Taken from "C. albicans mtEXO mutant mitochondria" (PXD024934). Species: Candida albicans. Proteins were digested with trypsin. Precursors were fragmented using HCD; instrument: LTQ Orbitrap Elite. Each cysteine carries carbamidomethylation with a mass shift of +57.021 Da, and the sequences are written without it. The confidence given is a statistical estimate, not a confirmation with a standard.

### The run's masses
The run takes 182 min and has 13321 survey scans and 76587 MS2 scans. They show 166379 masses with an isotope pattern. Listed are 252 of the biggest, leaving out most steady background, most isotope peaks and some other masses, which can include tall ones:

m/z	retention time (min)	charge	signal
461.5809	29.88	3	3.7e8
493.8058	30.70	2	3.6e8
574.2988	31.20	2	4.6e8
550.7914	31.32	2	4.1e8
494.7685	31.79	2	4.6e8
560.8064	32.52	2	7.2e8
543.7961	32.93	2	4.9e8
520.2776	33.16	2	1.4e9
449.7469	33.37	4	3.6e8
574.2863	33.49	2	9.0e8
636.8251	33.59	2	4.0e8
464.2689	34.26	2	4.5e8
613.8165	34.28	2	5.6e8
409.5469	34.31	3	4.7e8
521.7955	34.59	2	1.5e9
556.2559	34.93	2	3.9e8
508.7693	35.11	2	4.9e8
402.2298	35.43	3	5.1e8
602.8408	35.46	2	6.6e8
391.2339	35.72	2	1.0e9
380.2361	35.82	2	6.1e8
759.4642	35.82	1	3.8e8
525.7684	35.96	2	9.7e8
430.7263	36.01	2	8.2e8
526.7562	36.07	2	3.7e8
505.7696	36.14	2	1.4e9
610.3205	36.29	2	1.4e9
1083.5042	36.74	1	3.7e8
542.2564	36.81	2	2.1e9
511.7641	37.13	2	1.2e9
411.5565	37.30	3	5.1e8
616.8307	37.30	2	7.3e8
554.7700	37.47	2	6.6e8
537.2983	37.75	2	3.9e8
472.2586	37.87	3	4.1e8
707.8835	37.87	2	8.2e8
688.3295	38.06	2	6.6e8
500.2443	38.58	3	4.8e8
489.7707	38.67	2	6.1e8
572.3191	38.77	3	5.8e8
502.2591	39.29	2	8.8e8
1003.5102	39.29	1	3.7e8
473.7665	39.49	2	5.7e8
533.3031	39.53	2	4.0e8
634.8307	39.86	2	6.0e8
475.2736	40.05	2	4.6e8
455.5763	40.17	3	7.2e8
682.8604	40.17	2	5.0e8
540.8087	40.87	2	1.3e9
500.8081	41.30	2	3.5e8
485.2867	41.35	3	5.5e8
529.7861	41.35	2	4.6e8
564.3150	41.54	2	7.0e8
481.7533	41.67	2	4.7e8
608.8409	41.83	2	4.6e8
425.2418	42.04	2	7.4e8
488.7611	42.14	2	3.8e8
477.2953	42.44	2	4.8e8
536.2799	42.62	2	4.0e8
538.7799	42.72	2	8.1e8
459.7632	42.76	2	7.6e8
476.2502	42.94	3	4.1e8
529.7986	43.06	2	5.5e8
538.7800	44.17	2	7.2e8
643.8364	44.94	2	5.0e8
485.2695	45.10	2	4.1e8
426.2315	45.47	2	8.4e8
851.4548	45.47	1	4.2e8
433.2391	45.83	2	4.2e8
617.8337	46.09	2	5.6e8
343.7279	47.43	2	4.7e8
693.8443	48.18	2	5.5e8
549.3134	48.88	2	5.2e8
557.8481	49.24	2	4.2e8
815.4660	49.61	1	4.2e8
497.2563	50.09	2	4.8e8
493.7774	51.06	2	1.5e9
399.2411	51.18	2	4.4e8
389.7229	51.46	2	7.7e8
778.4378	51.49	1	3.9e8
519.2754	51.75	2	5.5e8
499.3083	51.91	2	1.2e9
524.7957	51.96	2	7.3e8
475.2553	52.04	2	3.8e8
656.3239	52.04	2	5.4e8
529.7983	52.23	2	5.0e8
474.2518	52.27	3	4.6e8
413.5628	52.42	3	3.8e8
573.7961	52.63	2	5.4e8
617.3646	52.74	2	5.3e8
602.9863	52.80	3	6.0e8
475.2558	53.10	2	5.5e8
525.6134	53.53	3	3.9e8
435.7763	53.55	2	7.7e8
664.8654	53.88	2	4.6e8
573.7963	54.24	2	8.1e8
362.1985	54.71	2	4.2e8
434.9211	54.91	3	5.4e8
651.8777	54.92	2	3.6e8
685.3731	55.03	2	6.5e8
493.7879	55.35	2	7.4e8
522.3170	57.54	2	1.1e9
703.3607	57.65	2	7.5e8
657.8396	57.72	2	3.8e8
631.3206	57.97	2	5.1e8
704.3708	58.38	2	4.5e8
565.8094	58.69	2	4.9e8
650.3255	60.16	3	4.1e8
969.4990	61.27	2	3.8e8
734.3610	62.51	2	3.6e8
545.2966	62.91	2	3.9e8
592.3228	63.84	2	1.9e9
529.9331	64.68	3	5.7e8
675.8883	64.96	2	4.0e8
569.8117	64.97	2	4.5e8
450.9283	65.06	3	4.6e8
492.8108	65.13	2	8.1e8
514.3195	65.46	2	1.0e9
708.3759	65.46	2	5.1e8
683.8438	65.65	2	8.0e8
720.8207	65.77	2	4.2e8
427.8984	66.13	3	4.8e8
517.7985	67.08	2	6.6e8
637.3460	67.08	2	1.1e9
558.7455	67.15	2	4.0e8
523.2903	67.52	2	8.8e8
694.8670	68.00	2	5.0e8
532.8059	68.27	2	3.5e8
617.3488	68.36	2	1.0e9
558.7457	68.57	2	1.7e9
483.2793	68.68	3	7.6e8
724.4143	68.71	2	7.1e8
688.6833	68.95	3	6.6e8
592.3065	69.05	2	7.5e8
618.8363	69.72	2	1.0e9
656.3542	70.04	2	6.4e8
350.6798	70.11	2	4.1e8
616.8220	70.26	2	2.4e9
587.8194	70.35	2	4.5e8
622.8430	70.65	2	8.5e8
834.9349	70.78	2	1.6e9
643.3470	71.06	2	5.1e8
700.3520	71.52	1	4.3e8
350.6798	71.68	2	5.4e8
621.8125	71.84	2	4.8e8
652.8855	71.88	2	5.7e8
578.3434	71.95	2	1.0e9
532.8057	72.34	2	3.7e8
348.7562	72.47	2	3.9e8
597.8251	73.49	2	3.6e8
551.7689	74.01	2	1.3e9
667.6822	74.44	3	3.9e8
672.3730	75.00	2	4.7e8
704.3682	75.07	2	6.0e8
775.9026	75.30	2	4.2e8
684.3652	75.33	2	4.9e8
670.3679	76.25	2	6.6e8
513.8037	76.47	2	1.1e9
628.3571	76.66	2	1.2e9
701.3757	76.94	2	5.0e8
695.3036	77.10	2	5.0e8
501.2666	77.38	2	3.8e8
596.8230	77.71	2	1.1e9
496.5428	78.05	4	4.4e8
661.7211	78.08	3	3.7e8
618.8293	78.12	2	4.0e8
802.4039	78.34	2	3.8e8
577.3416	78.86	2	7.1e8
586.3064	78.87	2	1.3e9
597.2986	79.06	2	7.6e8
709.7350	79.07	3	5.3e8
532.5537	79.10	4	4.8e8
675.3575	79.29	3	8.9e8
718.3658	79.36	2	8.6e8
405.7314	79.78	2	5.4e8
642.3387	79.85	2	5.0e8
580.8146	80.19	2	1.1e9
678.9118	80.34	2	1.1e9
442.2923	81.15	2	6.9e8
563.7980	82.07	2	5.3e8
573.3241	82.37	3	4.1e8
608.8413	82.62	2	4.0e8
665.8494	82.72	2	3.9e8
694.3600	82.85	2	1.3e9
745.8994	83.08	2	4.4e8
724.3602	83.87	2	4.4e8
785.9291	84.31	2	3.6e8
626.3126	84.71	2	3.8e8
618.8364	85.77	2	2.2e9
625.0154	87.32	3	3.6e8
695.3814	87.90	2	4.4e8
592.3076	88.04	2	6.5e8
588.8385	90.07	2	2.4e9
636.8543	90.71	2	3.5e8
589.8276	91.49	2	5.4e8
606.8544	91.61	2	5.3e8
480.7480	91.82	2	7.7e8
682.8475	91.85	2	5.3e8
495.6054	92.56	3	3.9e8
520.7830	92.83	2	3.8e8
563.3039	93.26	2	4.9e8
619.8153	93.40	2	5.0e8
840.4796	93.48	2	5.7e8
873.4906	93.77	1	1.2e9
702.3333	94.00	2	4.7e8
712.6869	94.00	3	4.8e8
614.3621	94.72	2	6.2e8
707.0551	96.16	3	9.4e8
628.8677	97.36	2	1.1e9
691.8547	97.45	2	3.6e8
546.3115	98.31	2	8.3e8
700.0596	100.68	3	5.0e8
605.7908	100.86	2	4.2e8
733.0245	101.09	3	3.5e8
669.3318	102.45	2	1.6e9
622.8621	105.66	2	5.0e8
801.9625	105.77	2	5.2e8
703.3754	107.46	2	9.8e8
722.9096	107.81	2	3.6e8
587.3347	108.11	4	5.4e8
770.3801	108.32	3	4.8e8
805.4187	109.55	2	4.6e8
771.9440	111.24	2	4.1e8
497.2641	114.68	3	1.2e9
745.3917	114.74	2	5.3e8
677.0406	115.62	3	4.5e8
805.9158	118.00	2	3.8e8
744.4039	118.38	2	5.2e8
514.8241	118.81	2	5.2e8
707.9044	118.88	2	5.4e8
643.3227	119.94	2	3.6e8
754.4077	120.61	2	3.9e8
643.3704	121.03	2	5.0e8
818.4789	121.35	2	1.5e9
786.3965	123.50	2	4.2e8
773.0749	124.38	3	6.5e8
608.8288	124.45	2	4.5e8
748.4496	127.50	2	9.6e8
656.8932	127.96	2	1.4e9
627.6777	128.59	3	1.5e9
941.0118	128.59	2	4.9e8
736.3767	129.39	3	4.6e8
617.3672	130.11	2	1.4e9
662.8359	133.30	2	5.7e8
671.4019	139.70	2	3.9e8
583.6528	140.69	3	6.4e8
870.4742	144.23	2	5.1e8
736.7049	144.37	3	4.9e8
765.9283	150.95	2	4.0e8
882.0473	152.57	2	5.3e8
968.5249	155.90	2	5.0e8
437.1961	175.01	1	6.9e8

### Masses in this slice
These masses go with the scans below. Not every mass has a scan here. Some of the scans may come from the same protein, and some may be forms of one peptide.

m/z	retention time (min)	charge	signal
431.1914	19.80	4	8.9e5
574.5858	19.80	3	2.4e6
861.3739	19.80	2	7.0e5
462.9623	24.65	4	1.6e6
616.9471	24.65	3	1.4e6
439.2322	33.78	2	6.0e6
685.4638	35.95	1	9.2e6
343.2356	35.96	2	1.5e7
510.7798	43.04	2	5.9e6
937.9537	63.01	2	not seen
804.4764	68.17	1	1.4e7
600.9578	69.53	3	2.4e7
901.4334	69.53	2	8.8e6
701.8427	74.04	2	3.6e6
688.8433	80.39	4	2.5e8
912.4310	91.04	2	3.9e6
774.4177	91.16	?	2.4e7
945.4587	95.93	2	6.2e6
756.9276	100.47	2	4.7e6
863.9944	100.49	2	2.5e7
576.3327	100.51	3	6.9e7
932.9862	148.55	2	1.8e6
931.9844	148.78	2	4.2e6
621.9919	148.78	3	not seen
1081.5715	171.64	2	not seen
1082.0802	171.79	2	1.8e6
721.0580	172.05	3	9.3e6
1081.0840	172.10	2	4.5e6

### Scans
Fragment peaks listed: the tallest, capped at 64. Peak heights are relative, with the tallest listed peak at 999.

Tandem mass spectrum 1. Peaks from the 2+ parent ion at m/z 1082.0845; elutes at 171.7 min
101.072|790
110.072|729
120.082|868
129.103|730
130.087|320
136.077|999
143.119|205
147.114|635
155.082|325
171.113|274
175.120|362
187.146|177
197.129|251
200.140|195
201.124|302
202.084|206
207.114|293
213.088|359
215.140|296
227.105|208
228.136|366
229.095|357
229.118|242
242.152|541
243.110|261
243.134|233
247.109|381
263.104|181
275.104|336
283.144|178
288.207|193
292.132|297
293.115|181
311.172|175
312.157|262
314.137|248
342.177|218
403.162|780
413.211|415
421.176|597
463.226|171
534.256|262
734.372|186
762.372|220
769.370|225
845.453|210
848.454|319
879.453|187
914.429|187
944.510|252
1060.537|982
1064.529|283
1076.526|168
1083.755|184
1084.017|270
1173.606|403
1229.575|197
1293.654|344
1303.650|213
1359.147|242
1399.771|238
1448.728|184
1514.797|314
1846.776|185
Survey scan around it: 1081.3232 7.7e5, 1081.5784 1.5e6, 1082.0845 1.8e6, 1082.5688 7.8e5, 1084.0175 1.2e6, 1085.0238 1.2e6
Best match: EYQIIDLLLPDLKDDVMK via the M+2 peak - 99%
Protein: Small ribosomal subunit protein uS5 (RPS21, Q5A900)
Peaks accounted for: imm Q = 101.072, y1-H2O = 129.103, y1-NH3 = 130.087, imm Y = 136.077, y1 = 147.114, b2-H2O = 275.104, b2 = 293.115, b3-H2O = 403.162, b3 = 421.176, b4 = 534.256, a6 = 734.372, b6 = 762.372, y7 = 848.454, y9 = 1060.537, y10 = 1173.606, y12 = 1399.771, y13 = 1514.797

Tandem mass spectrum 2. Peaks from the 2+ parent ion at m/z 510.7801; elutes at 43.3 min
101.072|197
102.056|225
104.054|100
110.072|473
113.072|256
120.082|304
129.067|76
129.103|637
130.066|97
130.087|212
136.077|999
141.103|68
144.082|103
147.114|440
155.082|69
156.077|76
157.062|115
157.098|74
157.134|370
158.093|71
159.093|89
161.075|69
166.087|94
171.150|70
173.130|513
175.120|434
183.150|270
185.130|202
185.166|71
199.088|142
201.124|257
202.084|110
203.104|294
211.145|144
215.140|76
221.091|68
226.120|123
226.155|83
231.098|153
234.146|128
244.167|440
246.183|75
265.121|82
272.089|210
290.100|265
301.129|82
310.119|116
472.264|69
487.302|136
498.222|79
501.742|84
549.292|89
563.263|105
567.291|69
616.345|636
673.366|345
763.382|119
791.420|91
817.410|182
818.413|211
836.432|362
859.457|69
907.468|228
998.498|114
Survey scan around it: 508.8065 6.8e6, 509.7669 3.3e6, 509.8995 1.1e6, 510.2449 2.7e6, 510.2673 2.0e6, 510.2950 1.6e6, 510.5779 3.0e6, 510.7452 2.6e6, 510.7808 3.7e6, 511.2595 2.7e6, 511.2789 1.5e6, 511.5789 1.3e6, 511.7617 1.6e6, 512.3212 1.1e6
Best match: IAYGEAIQR - 99%
Protein: Sensitive to high expression protein 9 homolog, mitochondrial (SHE9, Q5A0L7)
Peaks accounted for: imm Q = 101.072, imm E = 102.056, imm Y = 136.077, a2 = 157.134, y1-NH3 = 158.093, y1 = 175.120, b2 = 185.130, y4 = 487.302, y5 = 616.345, y6 = 673.366, y7-H2O = 818.413, y7 = 836.432, y8 = 907.468

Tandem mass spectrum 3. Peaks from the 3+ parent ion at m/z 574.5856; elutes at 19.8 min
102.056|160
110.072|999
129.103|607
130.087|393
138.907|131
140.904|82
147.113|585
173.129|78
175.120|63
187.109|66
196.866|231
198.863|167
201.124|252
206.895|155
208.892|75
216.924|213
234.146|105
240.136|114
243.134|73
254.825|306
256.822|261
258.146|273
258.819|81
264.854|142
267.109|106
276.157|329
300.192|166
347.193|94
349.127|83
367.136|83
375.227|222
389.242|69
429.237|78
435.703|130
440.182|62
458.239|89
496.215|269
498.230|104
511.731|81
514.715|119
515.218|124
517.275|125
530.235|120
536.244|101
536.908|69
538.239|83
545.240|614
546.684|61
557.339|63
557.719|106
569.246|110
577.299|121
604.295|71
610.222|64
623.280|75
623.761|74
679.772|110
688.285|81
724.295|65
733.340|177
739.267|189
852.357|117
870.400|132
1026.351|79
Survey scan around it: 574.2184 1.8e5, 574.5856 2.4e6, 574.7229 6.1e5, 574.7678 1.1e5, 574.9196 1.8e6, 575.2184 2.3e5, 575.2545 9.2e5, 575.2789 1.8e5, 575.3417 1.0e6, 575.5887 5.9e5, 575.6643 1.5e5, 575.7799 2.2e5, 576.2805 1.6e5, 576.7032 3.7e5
Best match: NDHENEIHEQEAEK - 99%
Protein: Sensitive to high expression protein 9 homolog, mitochondrial (SHE9, Q5A0L7)
Peaks accounted for: imm E = 102.056, imm H = 110.072, y1-H2O = 129.103, y1-NH3 = 130.087, y1 = 147.113, y2-H2O = 258.146, y2 = 276.157, y3 = 347.193, b3-H2O = 349.127, b3 = 367.136, y7²⁺ = 435.703, y12³⁺ = 498.230, y5 = 604.295, b5 = 610.222, b10²⁺ = 623.761, b11-NH3²⁺ = 679.772, b11²⁺ = 688.285, y6 = 733.340, b6 = 739.267, b7 = 852.357, y7 = 870.400

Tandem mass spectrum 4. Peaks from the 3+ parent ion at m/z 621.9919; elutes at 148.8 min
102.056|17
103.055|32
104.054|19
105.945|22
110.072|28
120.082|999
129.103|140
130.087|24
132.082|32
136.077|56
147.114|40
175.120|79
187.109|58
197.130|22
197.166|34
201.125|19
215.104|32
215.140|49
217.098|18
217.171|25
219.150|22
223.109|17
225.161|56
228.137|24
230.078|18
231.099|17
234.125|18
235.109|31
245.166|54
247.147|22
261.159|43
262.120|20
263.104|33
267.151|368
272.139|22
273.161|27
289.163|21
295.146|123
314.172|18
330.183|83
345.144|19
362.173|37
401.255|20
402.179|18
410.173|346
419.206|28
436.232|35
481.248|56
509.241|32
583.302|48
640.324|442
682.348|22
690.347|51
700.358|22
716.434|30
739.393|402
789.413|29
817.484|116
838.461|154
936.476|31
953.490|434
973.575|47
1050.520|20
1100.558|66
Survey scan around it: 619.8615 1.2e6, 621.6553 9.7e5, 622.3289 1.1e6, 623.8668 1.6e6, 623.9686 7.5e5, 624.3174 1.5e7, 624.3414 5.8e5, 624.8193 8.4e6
Best match: ELTENLINFVNDSINK via the M+1 peak - 90%
Protein: NAD(+) diphosphatase (CAALFM_C602410WA, A0A1D8PPW7)
Peaks accounted for: a1 = 102.056, imm F = 120.082, y1-H2O = 129.103, y1-NH3 = 130.087, y1 = 147.114, a2 = 215.140, y2 = 261.159, internal TEN = 345.144, b6-H2O = 682.348, y6 = 690.347, b6 = 700.358, y7 = 789.413, y8 = 936.476, y9 = 1050.520

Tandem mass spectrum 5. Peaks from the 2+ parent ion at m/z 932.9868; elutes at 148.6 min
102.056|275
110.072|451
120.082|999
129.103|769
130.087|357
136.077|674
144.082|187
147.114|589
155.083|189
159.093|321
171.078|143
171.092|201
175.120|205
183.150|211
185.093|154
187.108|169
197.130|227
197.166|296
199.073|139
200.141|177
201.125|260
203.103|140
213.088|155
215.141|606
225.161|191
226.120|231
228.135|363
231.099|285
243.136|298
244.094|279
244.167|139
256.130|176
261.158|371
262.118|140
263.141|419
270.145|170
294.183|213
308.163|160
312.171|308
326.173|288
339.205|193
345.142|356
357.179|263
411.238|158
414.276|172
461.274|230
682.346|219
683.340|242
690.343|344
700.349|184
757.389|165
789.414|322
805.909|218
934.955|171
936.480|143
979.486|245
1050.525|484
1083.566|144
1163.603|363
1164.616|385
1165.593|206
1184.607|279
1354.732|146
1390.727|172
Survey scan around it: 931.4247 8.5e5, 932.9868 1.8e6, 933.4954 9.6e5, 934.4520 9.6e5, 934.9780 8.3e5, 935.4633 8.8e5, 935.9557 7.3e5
Best match: ELTENLINFVNDSINK via the M+2 peak - 99%
Protein: NAD(+) diphosphatase (CAALFM_C602410WA, A0A1D8PPW7)
Peaks accounted for: a1 = 102.056, imm F = 120.082, y1-H2O = 129.103, y1-NH3 = 130.087, y1 = 147.114, a2 = 215.141, b2 = 243.136, y2 = 261.158, b3-H2O = 326.173, internal TEN = 345.142, internal ENL = 357.179, y4 = 461.274, b6-H2O = 682.346, y6 = 690.343, b6 = 700.349, y7 = 789.414, y8 = 936.480, y9 = 1050.525, y10 = 1163.603, y10+i = 1164.616, y12 = 1390.727

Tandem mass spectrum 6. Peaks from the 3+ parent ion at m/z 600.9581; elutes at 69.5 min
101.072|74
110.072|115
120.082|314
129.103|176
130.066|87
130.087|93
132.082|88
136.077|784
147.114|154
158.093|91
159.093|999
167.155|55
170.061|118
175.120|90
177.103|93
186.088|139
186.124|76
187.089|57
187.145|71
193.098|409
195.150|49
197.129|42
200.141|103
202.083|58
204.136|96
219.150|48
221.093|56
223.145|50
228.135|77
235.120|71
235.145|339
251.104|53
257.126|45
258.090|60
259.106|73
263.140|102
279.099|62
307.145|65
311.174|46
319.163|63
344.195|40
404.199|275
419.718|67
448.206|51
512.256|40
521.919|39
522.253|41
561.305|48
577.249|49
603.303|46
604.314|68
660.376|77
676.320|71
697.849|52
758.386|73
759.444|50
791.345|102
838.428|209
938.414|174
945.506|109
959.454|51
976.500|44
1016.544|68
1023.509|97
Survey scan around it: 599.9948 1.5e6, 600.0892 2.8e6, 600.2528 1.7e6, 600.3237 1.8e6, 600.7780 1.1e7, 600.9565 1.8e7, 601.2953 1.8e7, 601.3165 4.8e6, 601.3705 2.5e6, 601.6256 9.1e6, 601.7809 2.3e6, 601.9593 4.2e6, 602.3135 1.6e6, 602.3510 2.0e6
Best match: GYWGSNLGQPHSLPCK - 99%
Protein: Small ribosomal subunit protein uS5 (RPS21, Q5A900)
Peaks accounted for: imm Q = 101.072, imm H = 110.072, y1-H2O = 129.103, y1-NH3 = 130.087, imm Y = 136.077, y1 = 147.114, internal GQ-CO = 158.093, imm W = 159.093, internal GQ = 186.088, a2 = 193.098, internal NL-CO = 200.141, internal SN = 202.083, b2 = 221.093, internal NL = 228.135, internal PH = 235.120, internal PC = 258.090, internal GSN = 259.106, y2 = 307.145, y3 = 404.199, y7²⁺ = 419.718, y9²⁺ = 512.256, y5 = 604.314, y13²⁺ = 697.849, y7 = 838.428, y9 = 1023.509
Probably co-isolated: VYFDVEEDGK, 2+, precursor 600.78. Ions: y2 = 204.136, b2 = 263.140, y3 = 319.163, y4 = 448.206, y5 = 577.249, y6 = 676.320, y7 = 791.345, y8 = 938.414

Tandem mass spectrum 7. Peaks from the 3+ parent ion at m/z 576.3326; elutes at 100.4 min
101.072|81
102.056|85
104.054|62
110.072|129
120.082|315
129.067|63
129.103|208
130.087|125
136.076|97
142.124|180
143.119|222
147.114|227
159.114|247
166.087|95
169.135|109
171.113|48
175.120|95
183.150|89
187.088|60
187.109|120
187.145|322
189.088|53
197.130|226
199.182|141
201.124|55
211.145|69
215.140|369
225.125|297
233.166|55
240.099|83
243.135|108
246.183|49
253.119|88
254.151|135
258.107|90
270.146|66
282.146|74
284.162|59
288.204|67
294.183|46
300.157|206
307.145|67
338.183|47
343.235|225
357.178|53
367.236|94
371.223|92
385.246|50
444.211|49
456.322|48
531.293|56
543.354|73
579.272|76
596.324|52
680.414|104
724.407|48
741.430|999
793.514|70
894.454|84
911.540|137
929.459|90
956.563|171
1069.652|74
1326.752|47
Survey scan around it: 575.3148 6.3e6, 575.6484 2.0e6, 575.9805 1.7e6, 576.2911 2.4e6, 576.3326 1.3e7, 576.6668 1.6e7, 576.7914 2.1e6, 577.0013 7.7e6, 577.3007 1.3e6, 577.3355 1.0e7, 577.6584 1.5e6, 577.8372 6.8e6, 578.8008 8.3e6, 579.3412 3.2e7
Best match: ITSVEQIYLHSLPVK - 99%
Protein: Small ribosomal subunit protein uS5 (RPS21, Q5A900)
Peaks accounted for: imm Q = 101.072, imm E = 102.056, imm H = 110.072, y1-H2O = 129.103, y1-NH3 = 130.087, imm Y = 136.076, y1 = 147.114, a2 = 187.145, b2-H2O = 197.130, b2 = 215.140, y2 = 246.183, b3-H2O = 284.162, internal LHS = 338.183, y3 = 343.235, internal VEQ = 357.178, internal SVEQ = 444.211, y4 = 456.322, y5 = 543.354, y6 = 680.414, y8 = 956.563, y9 = 1069.652, y11 = 1326.752

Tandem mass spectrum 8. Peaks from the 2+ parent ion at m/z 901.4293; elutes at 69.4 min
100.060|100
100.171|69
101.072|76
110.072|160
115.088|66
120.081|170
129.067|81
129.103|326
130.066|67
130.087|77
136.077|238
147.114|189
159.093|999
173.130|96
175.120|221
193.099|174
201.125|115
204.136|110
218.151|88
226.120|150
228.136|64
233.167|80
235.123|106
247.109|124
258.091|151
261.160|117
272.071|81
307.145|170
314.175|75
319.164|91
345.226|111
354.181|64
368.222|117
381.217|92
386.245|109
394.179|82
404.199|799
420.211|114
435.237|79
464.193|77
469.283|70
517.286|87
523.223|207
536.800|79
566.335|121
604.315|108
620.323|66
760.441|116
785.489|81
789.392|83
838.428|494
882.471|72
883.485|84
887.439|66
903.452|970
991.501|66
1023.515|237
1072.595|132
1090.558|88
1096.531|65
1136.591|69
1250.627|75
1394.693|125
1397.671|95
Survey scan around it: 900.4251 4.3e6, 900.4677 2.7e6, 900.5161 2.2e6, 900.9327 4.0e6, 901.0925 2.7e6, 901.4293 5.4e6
Best match: GYWGSNLGQPHSLPCK via the M+1 peak - 99%
Protein: Small ribosomal subunit protein uS5 (RPS21, Q5A900)
Peaks accounted for: imm Q = 101.072, imm H = 110.072, y1-H2O = 129.103, y1-NH3 = 130.087, imm Y = 136.077, y1 = 147.114, imm W = 159.093, internal SL-CO = 173.130, a2 = 193.099, internal SL = 201.125, internal QP = 226.120, internal NL = 228.136, internal PC = 258.091, y2 = 307.145, y3 = 404.199, internal PHSL = 435.237, b4 = 464.193, y4 = 517.286, y5 = 604.315, y7 = 838.428, y9 = 1023.515, y10 = 1136.591, y11 = 1250.627, y13 = 1394.693, b13 = 1397.671

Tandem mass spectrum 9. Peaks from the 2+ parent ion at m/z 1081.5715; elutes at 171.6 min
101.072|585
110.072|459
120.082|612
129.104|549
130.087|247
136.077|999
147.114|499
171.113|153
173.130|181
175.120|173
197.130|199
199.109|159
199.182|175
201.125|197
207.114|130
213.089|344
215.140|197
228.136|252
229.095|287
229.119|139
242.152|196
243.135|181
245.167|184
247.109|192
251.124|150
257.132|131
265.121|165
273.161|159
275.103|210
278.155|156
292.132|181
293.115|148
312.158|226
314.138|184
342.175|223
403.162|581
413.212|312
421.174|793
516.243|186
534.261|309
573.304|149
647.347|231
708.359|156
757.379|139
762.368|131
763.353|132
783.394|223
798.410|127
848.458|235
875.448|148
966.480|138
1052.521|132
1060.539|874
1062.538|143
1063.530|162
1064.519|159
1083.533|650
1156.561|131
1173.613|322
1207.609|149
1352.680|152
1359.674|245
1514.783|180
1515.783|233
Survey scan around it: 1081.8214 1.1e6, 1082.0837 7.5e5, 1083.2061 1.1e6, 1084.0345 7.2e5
Best match: EYQIIDLLLPDLKDDVMK via the M+1 peak - 90%
Protein: Small ribosomal subunit protein uS5 (RPS21, Q5A900)
Peaks accounted for: imm Q = 101.072, y1-H2O = 129.104, y1-NH3 = 130.087, imm Y = 136.077, y1 = 147.114, a2 = 265.121, b2-H2O = 275.103, y2 = 278.155, b2 = 293.115, b3-H2O = 403.162, b3 = 421.174, b4-H2O = 516.243, b4 = 534.261, b5 = 647.347, b6 = 762.368, y7 = 848.458, b7 = 875.448, y9 = 1060.539, y10 = 1173.613, y13 = 1514.783, y13+i = 1515.783

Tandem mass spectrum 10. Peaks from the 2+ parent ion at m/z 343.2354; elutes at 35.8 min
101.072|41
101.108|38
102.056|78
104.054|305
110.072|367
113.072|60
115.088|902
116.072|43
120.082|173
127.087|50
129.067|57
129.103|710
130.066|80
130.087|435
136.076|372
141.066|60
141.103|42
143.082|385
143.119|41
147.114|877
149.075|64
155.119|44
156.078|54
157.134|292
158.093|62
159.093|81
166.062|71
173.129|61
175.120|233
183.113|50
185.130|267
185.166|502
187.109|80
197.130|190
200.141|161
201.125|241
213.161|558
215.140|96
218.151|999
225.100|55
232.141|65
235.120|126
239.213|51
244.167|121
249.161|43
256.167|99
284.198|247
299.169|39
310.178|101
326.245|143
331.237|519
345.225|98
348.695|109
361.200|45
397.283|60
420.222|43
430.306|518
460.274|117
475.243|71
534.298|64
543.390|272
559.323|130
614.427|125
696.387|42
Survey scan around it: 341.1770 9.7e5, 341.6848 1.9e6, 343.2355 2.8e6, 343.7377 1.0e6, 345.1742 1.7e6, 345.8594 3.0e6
Best match: AAIVIAK - 99%
Protein: Small ribosomal subunit protein uS5 (RPS21, Q5A900)
Peaks accounted for: imm K = 101.108, a2 = 115.088, y1-H2O = 129.103, y1-NH3 = 130.087, b2 = 143.082, y1 = 147.114, internal AI-CO = 157.134, internal AI = 185.130, internal IV-CO = 185.166, y2-H2O = 200.141, y2-NH3 = 201.125, internal IV = 213.161, y2 = 218.151, b3 = 256.167, internal AIV = 284.198, internal IVI = 326.245, y3 = 331.237, internal AIVI = 397.283, y4 = 430.306, y5 = 543.390, y6 = 614.427

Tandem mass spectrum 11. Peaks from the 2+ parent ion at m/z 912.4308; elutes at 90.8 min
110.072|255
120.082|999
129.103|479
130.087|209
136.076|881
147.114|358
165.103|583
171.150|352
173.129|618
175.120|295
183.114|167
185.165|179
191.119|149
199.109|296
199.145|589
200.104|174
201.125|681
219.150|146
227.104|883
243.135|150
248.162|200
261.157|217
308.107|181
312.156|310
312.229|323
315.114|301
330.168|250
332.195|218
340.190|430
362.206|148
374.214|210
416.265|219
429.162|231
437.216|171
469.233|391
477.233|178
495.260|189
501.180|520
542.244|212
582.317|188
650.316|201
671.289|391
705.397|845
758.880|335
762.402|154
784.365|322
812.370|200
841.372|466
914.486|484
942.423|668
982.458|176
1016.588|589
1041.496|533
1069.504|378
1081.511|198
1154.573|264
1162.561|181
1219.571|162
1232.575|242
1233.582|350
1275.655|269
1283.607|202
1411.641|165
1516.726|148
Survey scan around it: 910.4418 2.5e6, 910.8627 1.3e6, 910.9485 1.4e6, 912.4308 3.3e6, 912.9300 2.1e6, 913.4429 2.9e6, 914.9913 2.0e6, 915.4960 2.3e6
Best match: FCPGCGEPTIPIYAGGK - 90%
Protein: NAD(+) diphosphatase (CAALFM_C602410WA, A0A1D8PPW7)
Peaks accounted for: imm F = 120.082, y1-H2O = 129.103, y1-NH3 = 130.087, imm Y = 136.076, y1 = 147.114, y3 = 261.157, b2 = 308.107, internal CPG = 315.114, y4 = 332.195, y5 = 495.260, internal PGCGE = 501.180, y7 = 705.397, y15²⁺ = 758.880, y10 = 1016.588
Probably co-isolated: SDPELEIVTGGSYDNTK, 2+, precursor 912.93. Ions: y2 = 248.162, y3 = 362.206, b4 = 429.162, y4 = 477.233, b6 = 671.289, y8 = 841.372, y9 = 942.423, y10 = 1041.496, y11 = 1154.573

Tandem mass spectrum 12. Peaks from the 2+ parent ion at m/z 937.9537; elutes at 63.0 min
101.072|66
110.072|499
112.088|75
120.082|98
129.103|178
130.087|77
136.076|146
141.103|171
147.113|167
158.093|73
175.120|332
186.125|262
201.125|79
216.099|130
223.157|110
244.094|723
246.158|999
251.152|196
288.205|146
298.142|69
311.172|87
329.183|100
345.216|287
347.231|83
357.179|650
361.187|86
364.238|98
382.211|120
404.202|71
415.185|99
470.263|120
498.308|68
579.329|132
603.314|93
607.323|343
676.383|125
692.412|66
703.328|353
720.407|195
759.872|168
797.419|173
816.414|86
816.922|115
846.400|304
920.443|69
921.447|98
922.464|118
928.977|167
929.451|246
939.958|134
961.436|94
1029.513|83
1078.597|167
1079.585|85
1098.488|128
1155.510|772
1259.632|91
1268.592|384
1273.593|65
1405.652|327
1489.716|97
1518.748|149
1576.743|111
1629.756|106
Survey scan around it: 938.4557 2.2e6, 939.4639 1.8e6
Best match: NEIIHLGHDNELEDAR - 99%
Protein: NAD(+) diphosphatase (CAALFM_C602410WA, A0A1D8PPW7)
Peaks accounted for: imm H = 110.072, imm R-NH3 = 112.088, y1-NH3 = 158.093, y1 = 175.120, a2 = 216.099, internal IH-CO = 223.157, b2 = 244.094, y2 = 246.158, internal IH = 251.152, a3 = 329.183, b3 = 357.179, y3 = 361.187, internal IIH = 364.238, b4 = 470.263, a5 = 579.329, y5 = 603.314, b5 = 607.323, a6 = 692.412, y12²⁺ = 703.328, b6 = 720.407, y13²⁺ = 759.872, y14²⁺ = 816.414, y14²⁺+i = 816.922, y7 = 846.400, precursor-NH3²⁺ = 929.451, b9 = 1029.513, y9 = 1098.488, y10 = 1155.510, y11 = 1268.592, y12 = 1405.652, y13 = 1518.748, b14 = 1629.756

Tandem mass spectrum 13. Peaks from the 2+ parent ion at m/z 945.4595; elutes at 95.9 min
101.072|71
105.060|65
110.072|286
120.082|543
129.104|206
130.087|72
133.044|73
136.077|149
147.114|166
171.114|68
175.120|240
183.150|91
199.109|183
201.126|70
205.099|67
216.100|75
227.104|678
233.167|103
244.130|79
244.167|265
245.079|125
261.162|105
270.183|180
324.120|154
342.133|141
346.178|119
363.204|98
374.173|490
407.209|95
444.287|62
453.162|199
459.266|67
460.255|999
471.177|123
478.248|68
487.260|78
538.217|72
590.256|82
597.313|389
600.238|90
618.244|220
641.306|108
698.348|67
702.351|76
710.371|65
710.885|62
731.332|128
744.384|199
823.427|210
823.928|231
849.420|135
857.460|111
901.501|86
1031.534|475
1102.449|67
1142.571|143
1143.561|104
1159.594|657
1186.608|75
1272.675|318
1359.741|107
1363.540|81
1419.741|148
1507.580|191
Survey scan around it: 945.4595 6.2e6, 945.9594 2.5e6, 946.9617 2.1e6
Best match: EDPEFIQSSLFHPSTR - 99%
Protein: NAD(+) diphosphatase (CAALFM_C602410WA, A0A1D8PPW7)
Peaks accounted for: imm Q = 101.072, imm H = 110.072, imm F = 120.082, y1 = 175.120, internal PE-CO = 199.109, internal SL = 201.126, internal QS = 216.100, internal PE = 227.104, internal FI-CO = 233.167, b2 = 245.079, internal FI = 261.162, b3-H2O = 324.120, b3 = 342.133, y3-NH3 = 346.178, y3 = 363.204, internal PEF = 374.173, b4-H2O = 453.162, y4 = 460.255, b4 = 471.177, internal PEFI = 487.260, y5 = 597.313, b5-H2O = 600.238, b5 = 618.244, internal PEFIQS = 702.351, y12²⁺ = 710.371, b6 = 731.332, y6 = 744.384, y14²⁺ = 823.427, y14²⁺+i = 823.928, y7 = 857.460, y9 = 1031.534, y10-NH3 = 1142.571, y10 = 1159.594, y11 = 1272.675, y12 = 1419.741

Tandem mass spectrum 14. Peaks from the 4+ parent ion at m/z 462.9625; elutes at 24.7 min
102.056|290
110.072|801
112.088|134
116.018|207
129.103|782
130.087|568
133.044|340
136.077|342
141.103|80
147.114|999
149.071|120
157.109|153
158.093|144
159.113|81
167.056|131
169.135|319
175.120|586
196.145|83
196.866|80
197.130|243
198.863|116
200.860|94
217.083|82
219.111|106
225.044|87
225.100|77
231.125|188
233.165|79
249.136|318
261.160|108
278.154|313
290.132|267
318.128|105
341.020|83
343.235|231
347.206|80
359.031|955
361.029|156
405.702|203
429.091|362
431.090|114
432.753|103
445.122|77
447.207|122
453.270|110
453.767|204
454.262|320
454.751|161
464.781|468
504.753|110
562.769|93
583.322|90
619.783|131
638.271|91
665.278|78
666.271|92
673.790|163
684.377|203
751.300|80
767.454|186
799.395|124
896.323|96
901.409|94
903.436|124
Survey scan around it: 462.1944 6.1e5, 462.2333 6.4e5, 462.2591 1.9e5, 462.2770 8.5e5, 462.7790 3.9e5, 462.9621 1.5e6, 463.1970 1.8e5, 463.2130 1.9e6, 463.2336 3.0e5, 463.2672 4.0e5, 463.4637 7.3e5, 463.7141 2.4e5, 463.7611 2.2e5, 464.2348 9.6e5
Best match: KHSEEDDDRYACPVK - 90%
Protein: NAD(+) diphosphatase (CAALFM_C602410WA, A0A1D8PPW7)
Peaks accounted for: imm E = 102.056, imm H = 110.072, imm R-NH3 = 112.088, y1-H2O = 129.103, y1-NH3 = 130.087, imm C(cam) = 133.044, imm Y = 136.077, y1 = 147.114, b2-NH3 = 249.136, y3 = 343.235, y8²⁺ = 504.753, y10²⁺ = 619.783, b10²⁺ = 638.271, b11-NH3²⁺ = 665.278, b11²⁺ = 673.790

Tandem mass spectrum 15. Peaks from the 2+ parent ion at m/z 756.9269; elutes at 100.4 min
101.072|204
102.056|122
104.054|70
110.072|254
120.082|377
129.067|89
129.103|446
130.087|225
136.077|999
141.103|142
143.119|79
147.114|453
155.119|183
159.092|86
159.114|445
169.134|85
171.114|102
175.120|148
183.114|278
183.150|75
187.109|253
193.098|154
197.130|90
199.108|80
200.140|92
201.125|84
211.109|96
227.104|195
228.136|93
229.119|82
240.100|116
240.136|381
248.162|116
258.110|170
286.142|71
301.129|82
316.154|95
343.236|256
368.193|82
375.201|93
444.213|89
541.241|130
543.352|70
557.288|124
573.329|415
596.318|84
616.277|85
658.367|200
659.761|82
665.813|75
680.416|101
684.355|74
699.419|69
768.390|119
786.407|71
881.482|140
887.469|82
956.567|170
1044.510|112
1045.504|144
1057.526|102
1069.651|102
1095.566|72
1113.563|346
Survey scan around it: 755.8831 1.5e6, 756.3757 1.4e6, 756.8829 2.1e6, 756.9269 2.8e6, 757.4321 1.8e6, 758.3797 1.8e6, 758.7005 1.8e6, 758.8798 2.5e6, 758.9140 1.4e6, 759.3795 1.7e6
Relative to scan 7, this peptide measures about 214.14 Da lighter. Recurring here: that scan's y1, y3, y5, y6, y8 and y9.
Best match: SVEQIYLHSLPVK - 99%
Protein: Small ribosomal subunit protein uS5 (RPS21, Q5A900)
Peaks accounted for: imm Q = 101.072, imm E = 102.056, imm H = 110.072, y1-H2O = 129.103, y1-NH3 = 130.087, imm Y = 136.077, y1 = 147.114, a2 = 159.114, b2 = 187.109, b3 = 316.154, y3 = 343.236, b4 = 444.213, y5 = 543.352, b5 = 557.288, y6 = 680.416, y8 = 956.567, b9 = 1057.526, y9 = 1069.651

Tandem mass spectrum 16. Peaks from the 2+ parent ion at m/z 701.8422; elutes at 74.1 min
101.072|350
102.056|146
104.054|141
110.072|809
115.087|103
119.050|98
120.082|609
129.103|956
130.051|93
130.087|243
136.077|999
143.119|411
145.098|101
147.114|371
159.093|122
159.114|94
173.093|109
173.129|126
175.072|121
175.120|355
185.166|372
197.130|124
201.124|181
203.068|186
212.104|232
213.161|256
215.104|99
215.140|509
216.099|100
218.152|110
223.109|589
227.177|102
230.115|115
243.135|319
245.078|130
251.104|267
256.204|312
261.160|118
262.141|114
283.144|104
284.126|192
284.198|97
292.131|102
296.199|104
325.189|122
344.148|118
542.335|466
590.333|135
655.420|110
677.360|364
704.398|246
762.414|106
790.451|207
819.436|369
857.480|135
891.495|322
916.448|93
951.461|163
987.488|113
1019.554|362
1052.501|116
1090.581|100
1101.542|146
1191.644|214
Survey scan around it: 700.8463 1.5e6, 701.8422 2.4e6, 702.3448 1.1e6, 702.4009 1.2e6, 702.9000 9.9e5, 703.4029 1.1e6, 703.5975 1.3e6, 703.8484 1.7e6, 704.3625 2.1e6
Best match: DSVDESDIPNLAK - 90%
Protein: Sensitive to high expression protein 9 homolog, mitochondrial (SHE9, Q5A0L7)
Peaks accounted for: imm E = 102.056, y1-H2O = 129.103, y1-NH3 = 130.087, y1 = 147.114, a2 = 175.072, y2-NH3 = 201.124, b2 = 203.068, y2 = 218.152, b3-H2O = 284.126, y5 = 542.335, y6 = 655.420, y8 = 857.480, y10 = 1101.542
Probably co-isolated: IVTAQTISGTGSLR, 2+, precursor 702.40. Ions: y1 = 175.120, b2 = 213.161, y6 = 590.333, y7 = 677.360, y8 = 790.451, y9 = 891.495, y10 = 1019.554, y12 = 1191.644

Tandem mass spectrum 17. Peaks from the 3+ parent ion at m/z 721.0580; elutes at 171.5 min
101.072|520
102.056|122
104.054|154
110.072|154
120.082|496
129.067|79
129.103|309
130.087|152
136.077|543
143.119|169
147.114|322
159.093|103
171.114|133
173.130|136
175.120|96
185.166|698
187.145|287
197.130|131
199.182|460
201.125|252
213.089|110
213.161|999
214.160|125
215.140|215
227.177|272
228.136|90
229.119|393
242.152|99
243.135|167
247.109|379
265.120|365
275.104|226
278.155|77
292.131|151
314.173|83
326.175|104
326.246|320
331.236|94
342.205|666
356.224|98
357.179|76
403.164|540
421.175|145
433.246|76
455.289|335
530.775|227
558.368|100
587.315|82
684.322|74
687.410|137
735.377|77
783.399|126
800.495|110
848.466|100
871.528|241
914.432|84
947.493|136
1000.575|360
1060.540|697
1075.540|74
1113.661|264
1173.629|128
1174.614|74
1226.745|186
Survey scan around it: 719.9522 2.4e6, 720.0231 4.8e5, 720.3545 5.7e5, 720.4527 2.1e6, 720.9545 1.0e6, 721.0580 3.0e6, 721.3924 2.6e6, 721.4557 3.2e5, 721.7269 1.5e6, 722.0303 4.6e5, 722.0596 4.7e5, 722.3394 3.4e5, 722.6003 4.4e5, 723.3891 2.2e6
Best match: EYQIIDLLLPDLKDDVMK - 90%
Protein: Small ribosomal subunit protein uS5 (RPS21, Q5A900)
Peaks accounted for: imm Q = 101.072, a1 = 102.056, imm M = 104.054, y1-H2O = 129.103, y1-NH3 = 130.087, imm Y = 136.077, y1 = 147.114, a2 = 265.120, b2-H2O = 275.104, y2 = 278.155, internal LPD = 326.175, internal IID = 342.205, b3-H2O = 403.164, b3 = 421.175, internal IIDL = 455.289, y9²⁺ = 530.775, y10²⁺ = 587.315, internal PDLKDD = 684.322, y6 = 735.377, y7 = 848.466, y9 = 1060.540, y10 = 1173.629

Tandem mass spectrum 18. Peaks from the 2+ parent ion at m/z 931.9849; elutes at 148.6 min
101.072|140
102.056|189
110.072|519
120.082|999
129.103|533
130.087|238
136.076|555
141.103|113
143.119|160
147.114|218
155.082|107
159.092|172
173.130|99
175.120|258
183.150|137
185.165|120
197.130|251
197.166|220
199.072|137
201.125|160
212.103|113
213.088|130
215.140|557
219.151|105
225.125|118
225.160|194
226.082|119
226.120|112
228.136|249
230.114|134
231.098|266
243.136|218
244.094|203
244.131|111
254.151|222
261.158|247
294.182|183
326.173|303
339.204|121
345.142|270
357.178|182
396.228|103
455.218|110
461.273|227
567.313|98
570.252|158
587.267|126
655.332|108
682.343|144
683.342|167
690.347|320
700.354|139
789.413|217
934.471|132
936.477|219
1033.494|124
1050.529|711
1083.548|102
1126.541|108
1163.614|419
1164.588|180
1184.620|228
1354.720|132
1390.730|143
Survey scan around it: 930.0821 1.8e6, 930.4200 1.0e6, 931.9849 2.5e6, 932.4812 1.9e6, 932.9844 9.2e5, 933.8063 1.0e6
Best match: ELTENLINFVNDSINK - 99%
Protein: NAD(+) diphosphatase (CAALFM_C602410WA, A0A1D8PPW7)
Peaks accounted for: a1 = 102.056, imm F = 120.082, y1-H2O = 129.103, y1-NH3 = 130.087, y1 = 147.114, internal SI-CO = 173.130, internal SI = 201.125, internal TE-H2O = 213.088, a2 = 215.140, b2-H2O = 225.125, internal EN-H2O = 226.082, internal NL = 228.136, internal TE = 231.098, b2 = 243.136, internal EN = 244.094, y2-NH3 = 244.131, y2 = 261.158, b3-H2O = 326.173, internal TEN = 345.142, internal ENL = 357.178, b4-H2O = 455.218, y4 = 461.273, b5-NH3 = 570.252, b5 = 587.267, b6-H2O = 682.343, y6 = 690.347, b6 = 700.354, y7 = 789.413, y8 = 936.477, y9-NH3 = 1033.494, y9 = 1050.529, y10 = 1163.614, y12 = 1390.730

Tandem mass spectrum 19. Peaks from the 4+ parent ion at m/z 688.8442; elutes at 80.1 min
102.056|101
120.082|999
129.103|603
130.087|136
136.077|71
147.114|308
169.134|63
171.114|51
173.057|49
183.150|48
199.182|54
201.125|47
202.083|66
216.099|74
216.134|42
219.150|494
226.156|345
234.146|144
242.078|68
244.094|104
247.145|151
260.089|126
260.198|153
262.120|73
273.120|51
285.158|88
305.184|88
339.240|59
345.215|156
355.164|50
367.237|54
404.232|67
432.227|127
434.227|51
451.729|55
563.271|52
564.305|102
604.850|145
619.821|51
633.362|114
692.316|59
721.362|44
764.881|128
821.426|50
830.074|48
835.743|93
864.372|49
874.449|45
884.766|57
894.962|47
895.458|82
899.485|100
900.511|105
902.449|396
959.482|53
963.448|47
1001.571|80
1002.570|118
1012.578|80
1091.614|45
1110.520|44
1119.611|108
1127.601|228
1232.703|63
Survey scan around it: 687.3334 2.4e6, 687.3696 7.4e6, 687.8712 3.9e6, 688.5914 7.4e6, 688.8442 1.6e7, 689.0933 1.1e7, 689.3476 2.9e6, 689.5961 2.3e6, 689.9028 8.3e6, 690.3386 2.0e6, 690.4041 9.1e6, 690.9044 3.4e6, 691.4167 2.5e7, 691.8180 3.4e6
Best match: unidentified

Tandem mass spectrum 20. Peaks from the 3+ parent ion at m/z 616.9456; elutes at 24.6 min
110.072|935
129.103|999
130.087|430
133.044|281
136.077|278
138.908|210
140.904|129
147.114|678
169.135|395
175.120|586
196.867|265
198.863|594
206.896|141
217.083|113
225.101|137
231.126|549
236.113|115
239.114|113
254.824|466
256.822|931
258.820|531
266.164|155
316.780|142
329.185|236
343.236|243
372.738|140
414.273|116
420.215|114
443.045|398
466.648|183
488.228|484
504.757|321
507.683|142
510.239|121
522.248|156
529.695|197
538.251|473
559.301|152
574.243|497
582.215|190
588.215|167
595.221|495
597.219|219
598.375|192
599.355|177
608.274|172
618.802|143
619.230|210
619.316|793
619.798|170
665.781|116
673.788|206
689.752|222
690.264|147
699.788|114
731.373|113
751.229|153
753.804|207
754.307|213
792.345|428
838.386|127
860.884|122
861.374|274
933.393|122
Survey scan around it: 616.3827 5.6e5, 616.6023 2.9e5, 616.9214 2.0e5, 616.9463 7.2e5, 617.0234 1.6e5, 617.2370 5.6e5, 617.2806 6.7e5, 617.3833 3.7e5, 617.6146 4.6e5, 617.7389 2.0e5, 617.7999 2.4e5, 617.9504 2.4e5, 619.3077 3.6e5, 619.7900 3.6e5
Same neutral mass as scan 14, in a different charge state and at about the same time. Shared peaks include scan 14's b11²⁺, y1, y3 and y8²⁺.
Best match: KHSEEDDDRYACPVK - 90%
Protein: NAD(+) diphosphatase (CAALFM_C602410WA, A0A1D8PPW7)
Peaks accounted for: imm H = 110.072, y1-H2O = 129.103, y1-NH3 = 130.087, imm C(cam) = 133.044, imm Y = 136.077, y1 = 147.114, b2 = 266.164, y3 = 343.236, y8²⁺ = 504.757, b11²⁺ = 673.788, b12²⁺ = 753.804, b12²⁺+i = 754.307, y13²⁺ = 792.345

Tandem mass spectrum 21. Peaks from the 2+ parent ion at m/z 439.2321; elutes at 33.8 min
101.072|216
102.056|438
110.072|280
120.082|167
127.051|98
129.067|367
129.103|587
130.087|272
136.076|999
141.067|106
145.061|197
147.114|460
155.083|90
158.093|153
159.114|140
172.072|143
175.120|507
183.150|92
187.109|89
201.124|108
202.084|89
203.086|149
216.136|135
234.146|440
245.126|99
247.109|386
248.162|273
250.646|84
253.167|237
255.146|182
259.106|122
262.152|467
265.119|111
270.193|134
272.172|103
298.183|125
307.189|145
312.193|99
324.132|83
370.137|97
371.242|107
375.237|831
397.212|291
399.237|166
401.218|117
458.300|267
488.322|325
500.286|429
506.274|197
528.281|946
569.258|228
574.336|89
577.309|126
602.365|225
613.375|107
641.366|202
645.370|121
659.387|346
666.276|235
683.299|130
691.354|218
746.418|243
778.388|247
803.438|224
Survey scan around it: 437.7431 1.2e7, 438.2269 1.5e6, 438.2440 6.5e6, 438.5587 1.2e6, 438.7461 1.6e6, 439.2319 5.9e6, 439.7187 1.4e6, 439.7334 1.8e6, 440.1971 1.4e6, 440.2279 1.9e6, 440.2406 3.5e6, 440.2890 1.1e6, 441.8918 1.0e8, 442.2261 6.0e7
Best match: VSNASFPR - 90%
Protein: NAD(+) diphosphatase (CAALFM_C602410WA, A0A1D8PPW7)
Peaks accounted for: imm F = 120.082, y1-NH3 = 158.093, a2 = 159.114, y1 = 175.120, b2 = 187.109, y4-NH3²⁺ = 245.126, y2-NH3 = 255.146, y2 = 272.172, y4 = 506.274, y5 = 577.309, y6 = 691.354, y7 = 778.388
Probably co-isolated: AGSGNILSR, 2+, precursor 437.74. Ions: b2 = 129.067, y2 = 262.152, y3 = 375.237, y4 = 488.322, y5 = 602.365, y6 = 659.387, y7 = 746.418, y8 = 803.438

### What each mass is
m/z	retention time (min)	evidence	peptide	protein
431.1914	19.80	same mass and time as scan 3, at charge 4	NDHENEIHEQEAEK	SHE9
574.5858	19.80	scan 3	NDHENEIHEQEAEK	SHE9
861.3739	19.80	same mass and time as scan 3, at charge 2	NDHENEIHEQEAEK	SHE9
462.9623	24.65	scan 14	KHSEEDDDRYACPVK	NAD(+) diphosphatase (A0A1D8PPW7)
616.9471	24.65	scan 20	KHSEEDDDRYACPVK	NAD(+) diphosphatase (A0A1D8PPW7)
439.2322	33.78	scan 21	VSNASFPR	NAD(+) diphosphatase (A0A1D8PPW7)
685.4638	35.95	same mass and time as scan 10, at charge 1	AAIVIAK	RPS21
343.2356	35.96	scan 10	AAIVIAK	RPS21
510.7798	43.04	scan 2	IAYGEAIQR	SHE9
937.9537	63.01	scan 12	NEIIHLGHDNELEDAR	NAD(+) diphosphatase (A0A1D8PPW7)
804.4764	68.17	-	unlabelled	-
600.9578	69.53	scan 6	GYWGSNLGQPHSLPCK	RPS21
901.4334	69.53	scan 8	GYWGSNLGQPHSLPCK via the M+1 peak	RPS21
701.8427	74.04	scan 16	DSVDESDIPNLAK	SHE9
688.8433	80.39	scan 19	unlabelled	-
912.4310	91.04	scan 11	FCPGCGEPTIPIYAGGK	NAD(+) diphosphatase (A0A1D8PPW7)
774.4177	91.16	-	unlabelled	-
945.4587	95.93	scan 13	EDPEFIQSSLFHPSTR	NAD(+) diphosphatase (A0A1D8PPW7)
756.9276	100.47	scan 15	SVEQIYLHSLPVK	RPS21
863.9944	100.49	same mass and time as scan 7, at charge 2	ITSVEQIYLHSLPVK	RPS21
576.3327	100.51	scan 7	ITSVEQIYLHSLPVK	RPS21
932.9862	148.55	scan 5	ELTENLINFVNDSINK via the M+2 peak	NAD(+) diphosphatase (A0A1D8PPW7)
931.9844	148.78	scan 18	ELTENLINFVNDSINK	NAD(+) diphosphatase (A0A1D8PPW7)
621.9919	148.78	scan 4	ELTENLINFVNDSINK via the M+1 peak	NAD(+) diphosphatase (A0A1D8PPW7)
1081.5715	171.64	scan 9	EYQIIDLLLPDLKDDVMK via the M+1 peak	RPS21
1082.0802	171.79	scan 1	EYQIIDLLLPDLKDDVMK via the M+2 peak	RPS21
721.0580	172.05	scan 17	EYQIIDLLLPDLKDDVMK	RPS21
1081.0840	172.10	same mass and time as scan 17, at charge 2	EYQIIDLLLPDLKDDVMK	RPS21

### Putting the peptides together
- Scans 1, 6, 7, 8, 9, 10, 15 and 17: 5 peptides of Small ribosomal subunit protein uS5 (RPS21, Q5A900). These scans cover residues 45-77, 122-128 and 137-152 of its 249 residues.
- Scans 2, 3 and 16: 3 peptides of Sensitive to high expression protein 9 homolog, mitochondrial (SHE9, Q5A0L7). These scans cover residues 206-218, 299-307 and 339-352 of its 524 residues.
- Scans 4, 5, 11, 12, 13, 14, 18, 20 and 21: 6 peptides of NAD(+) diphosphatase (CAALFM_C602410WA, A0A1D8PPW7). These scans cover residues 39-54, 189-204, 253-269, 277-291, 295-302 and 393-408 of its 463 residues.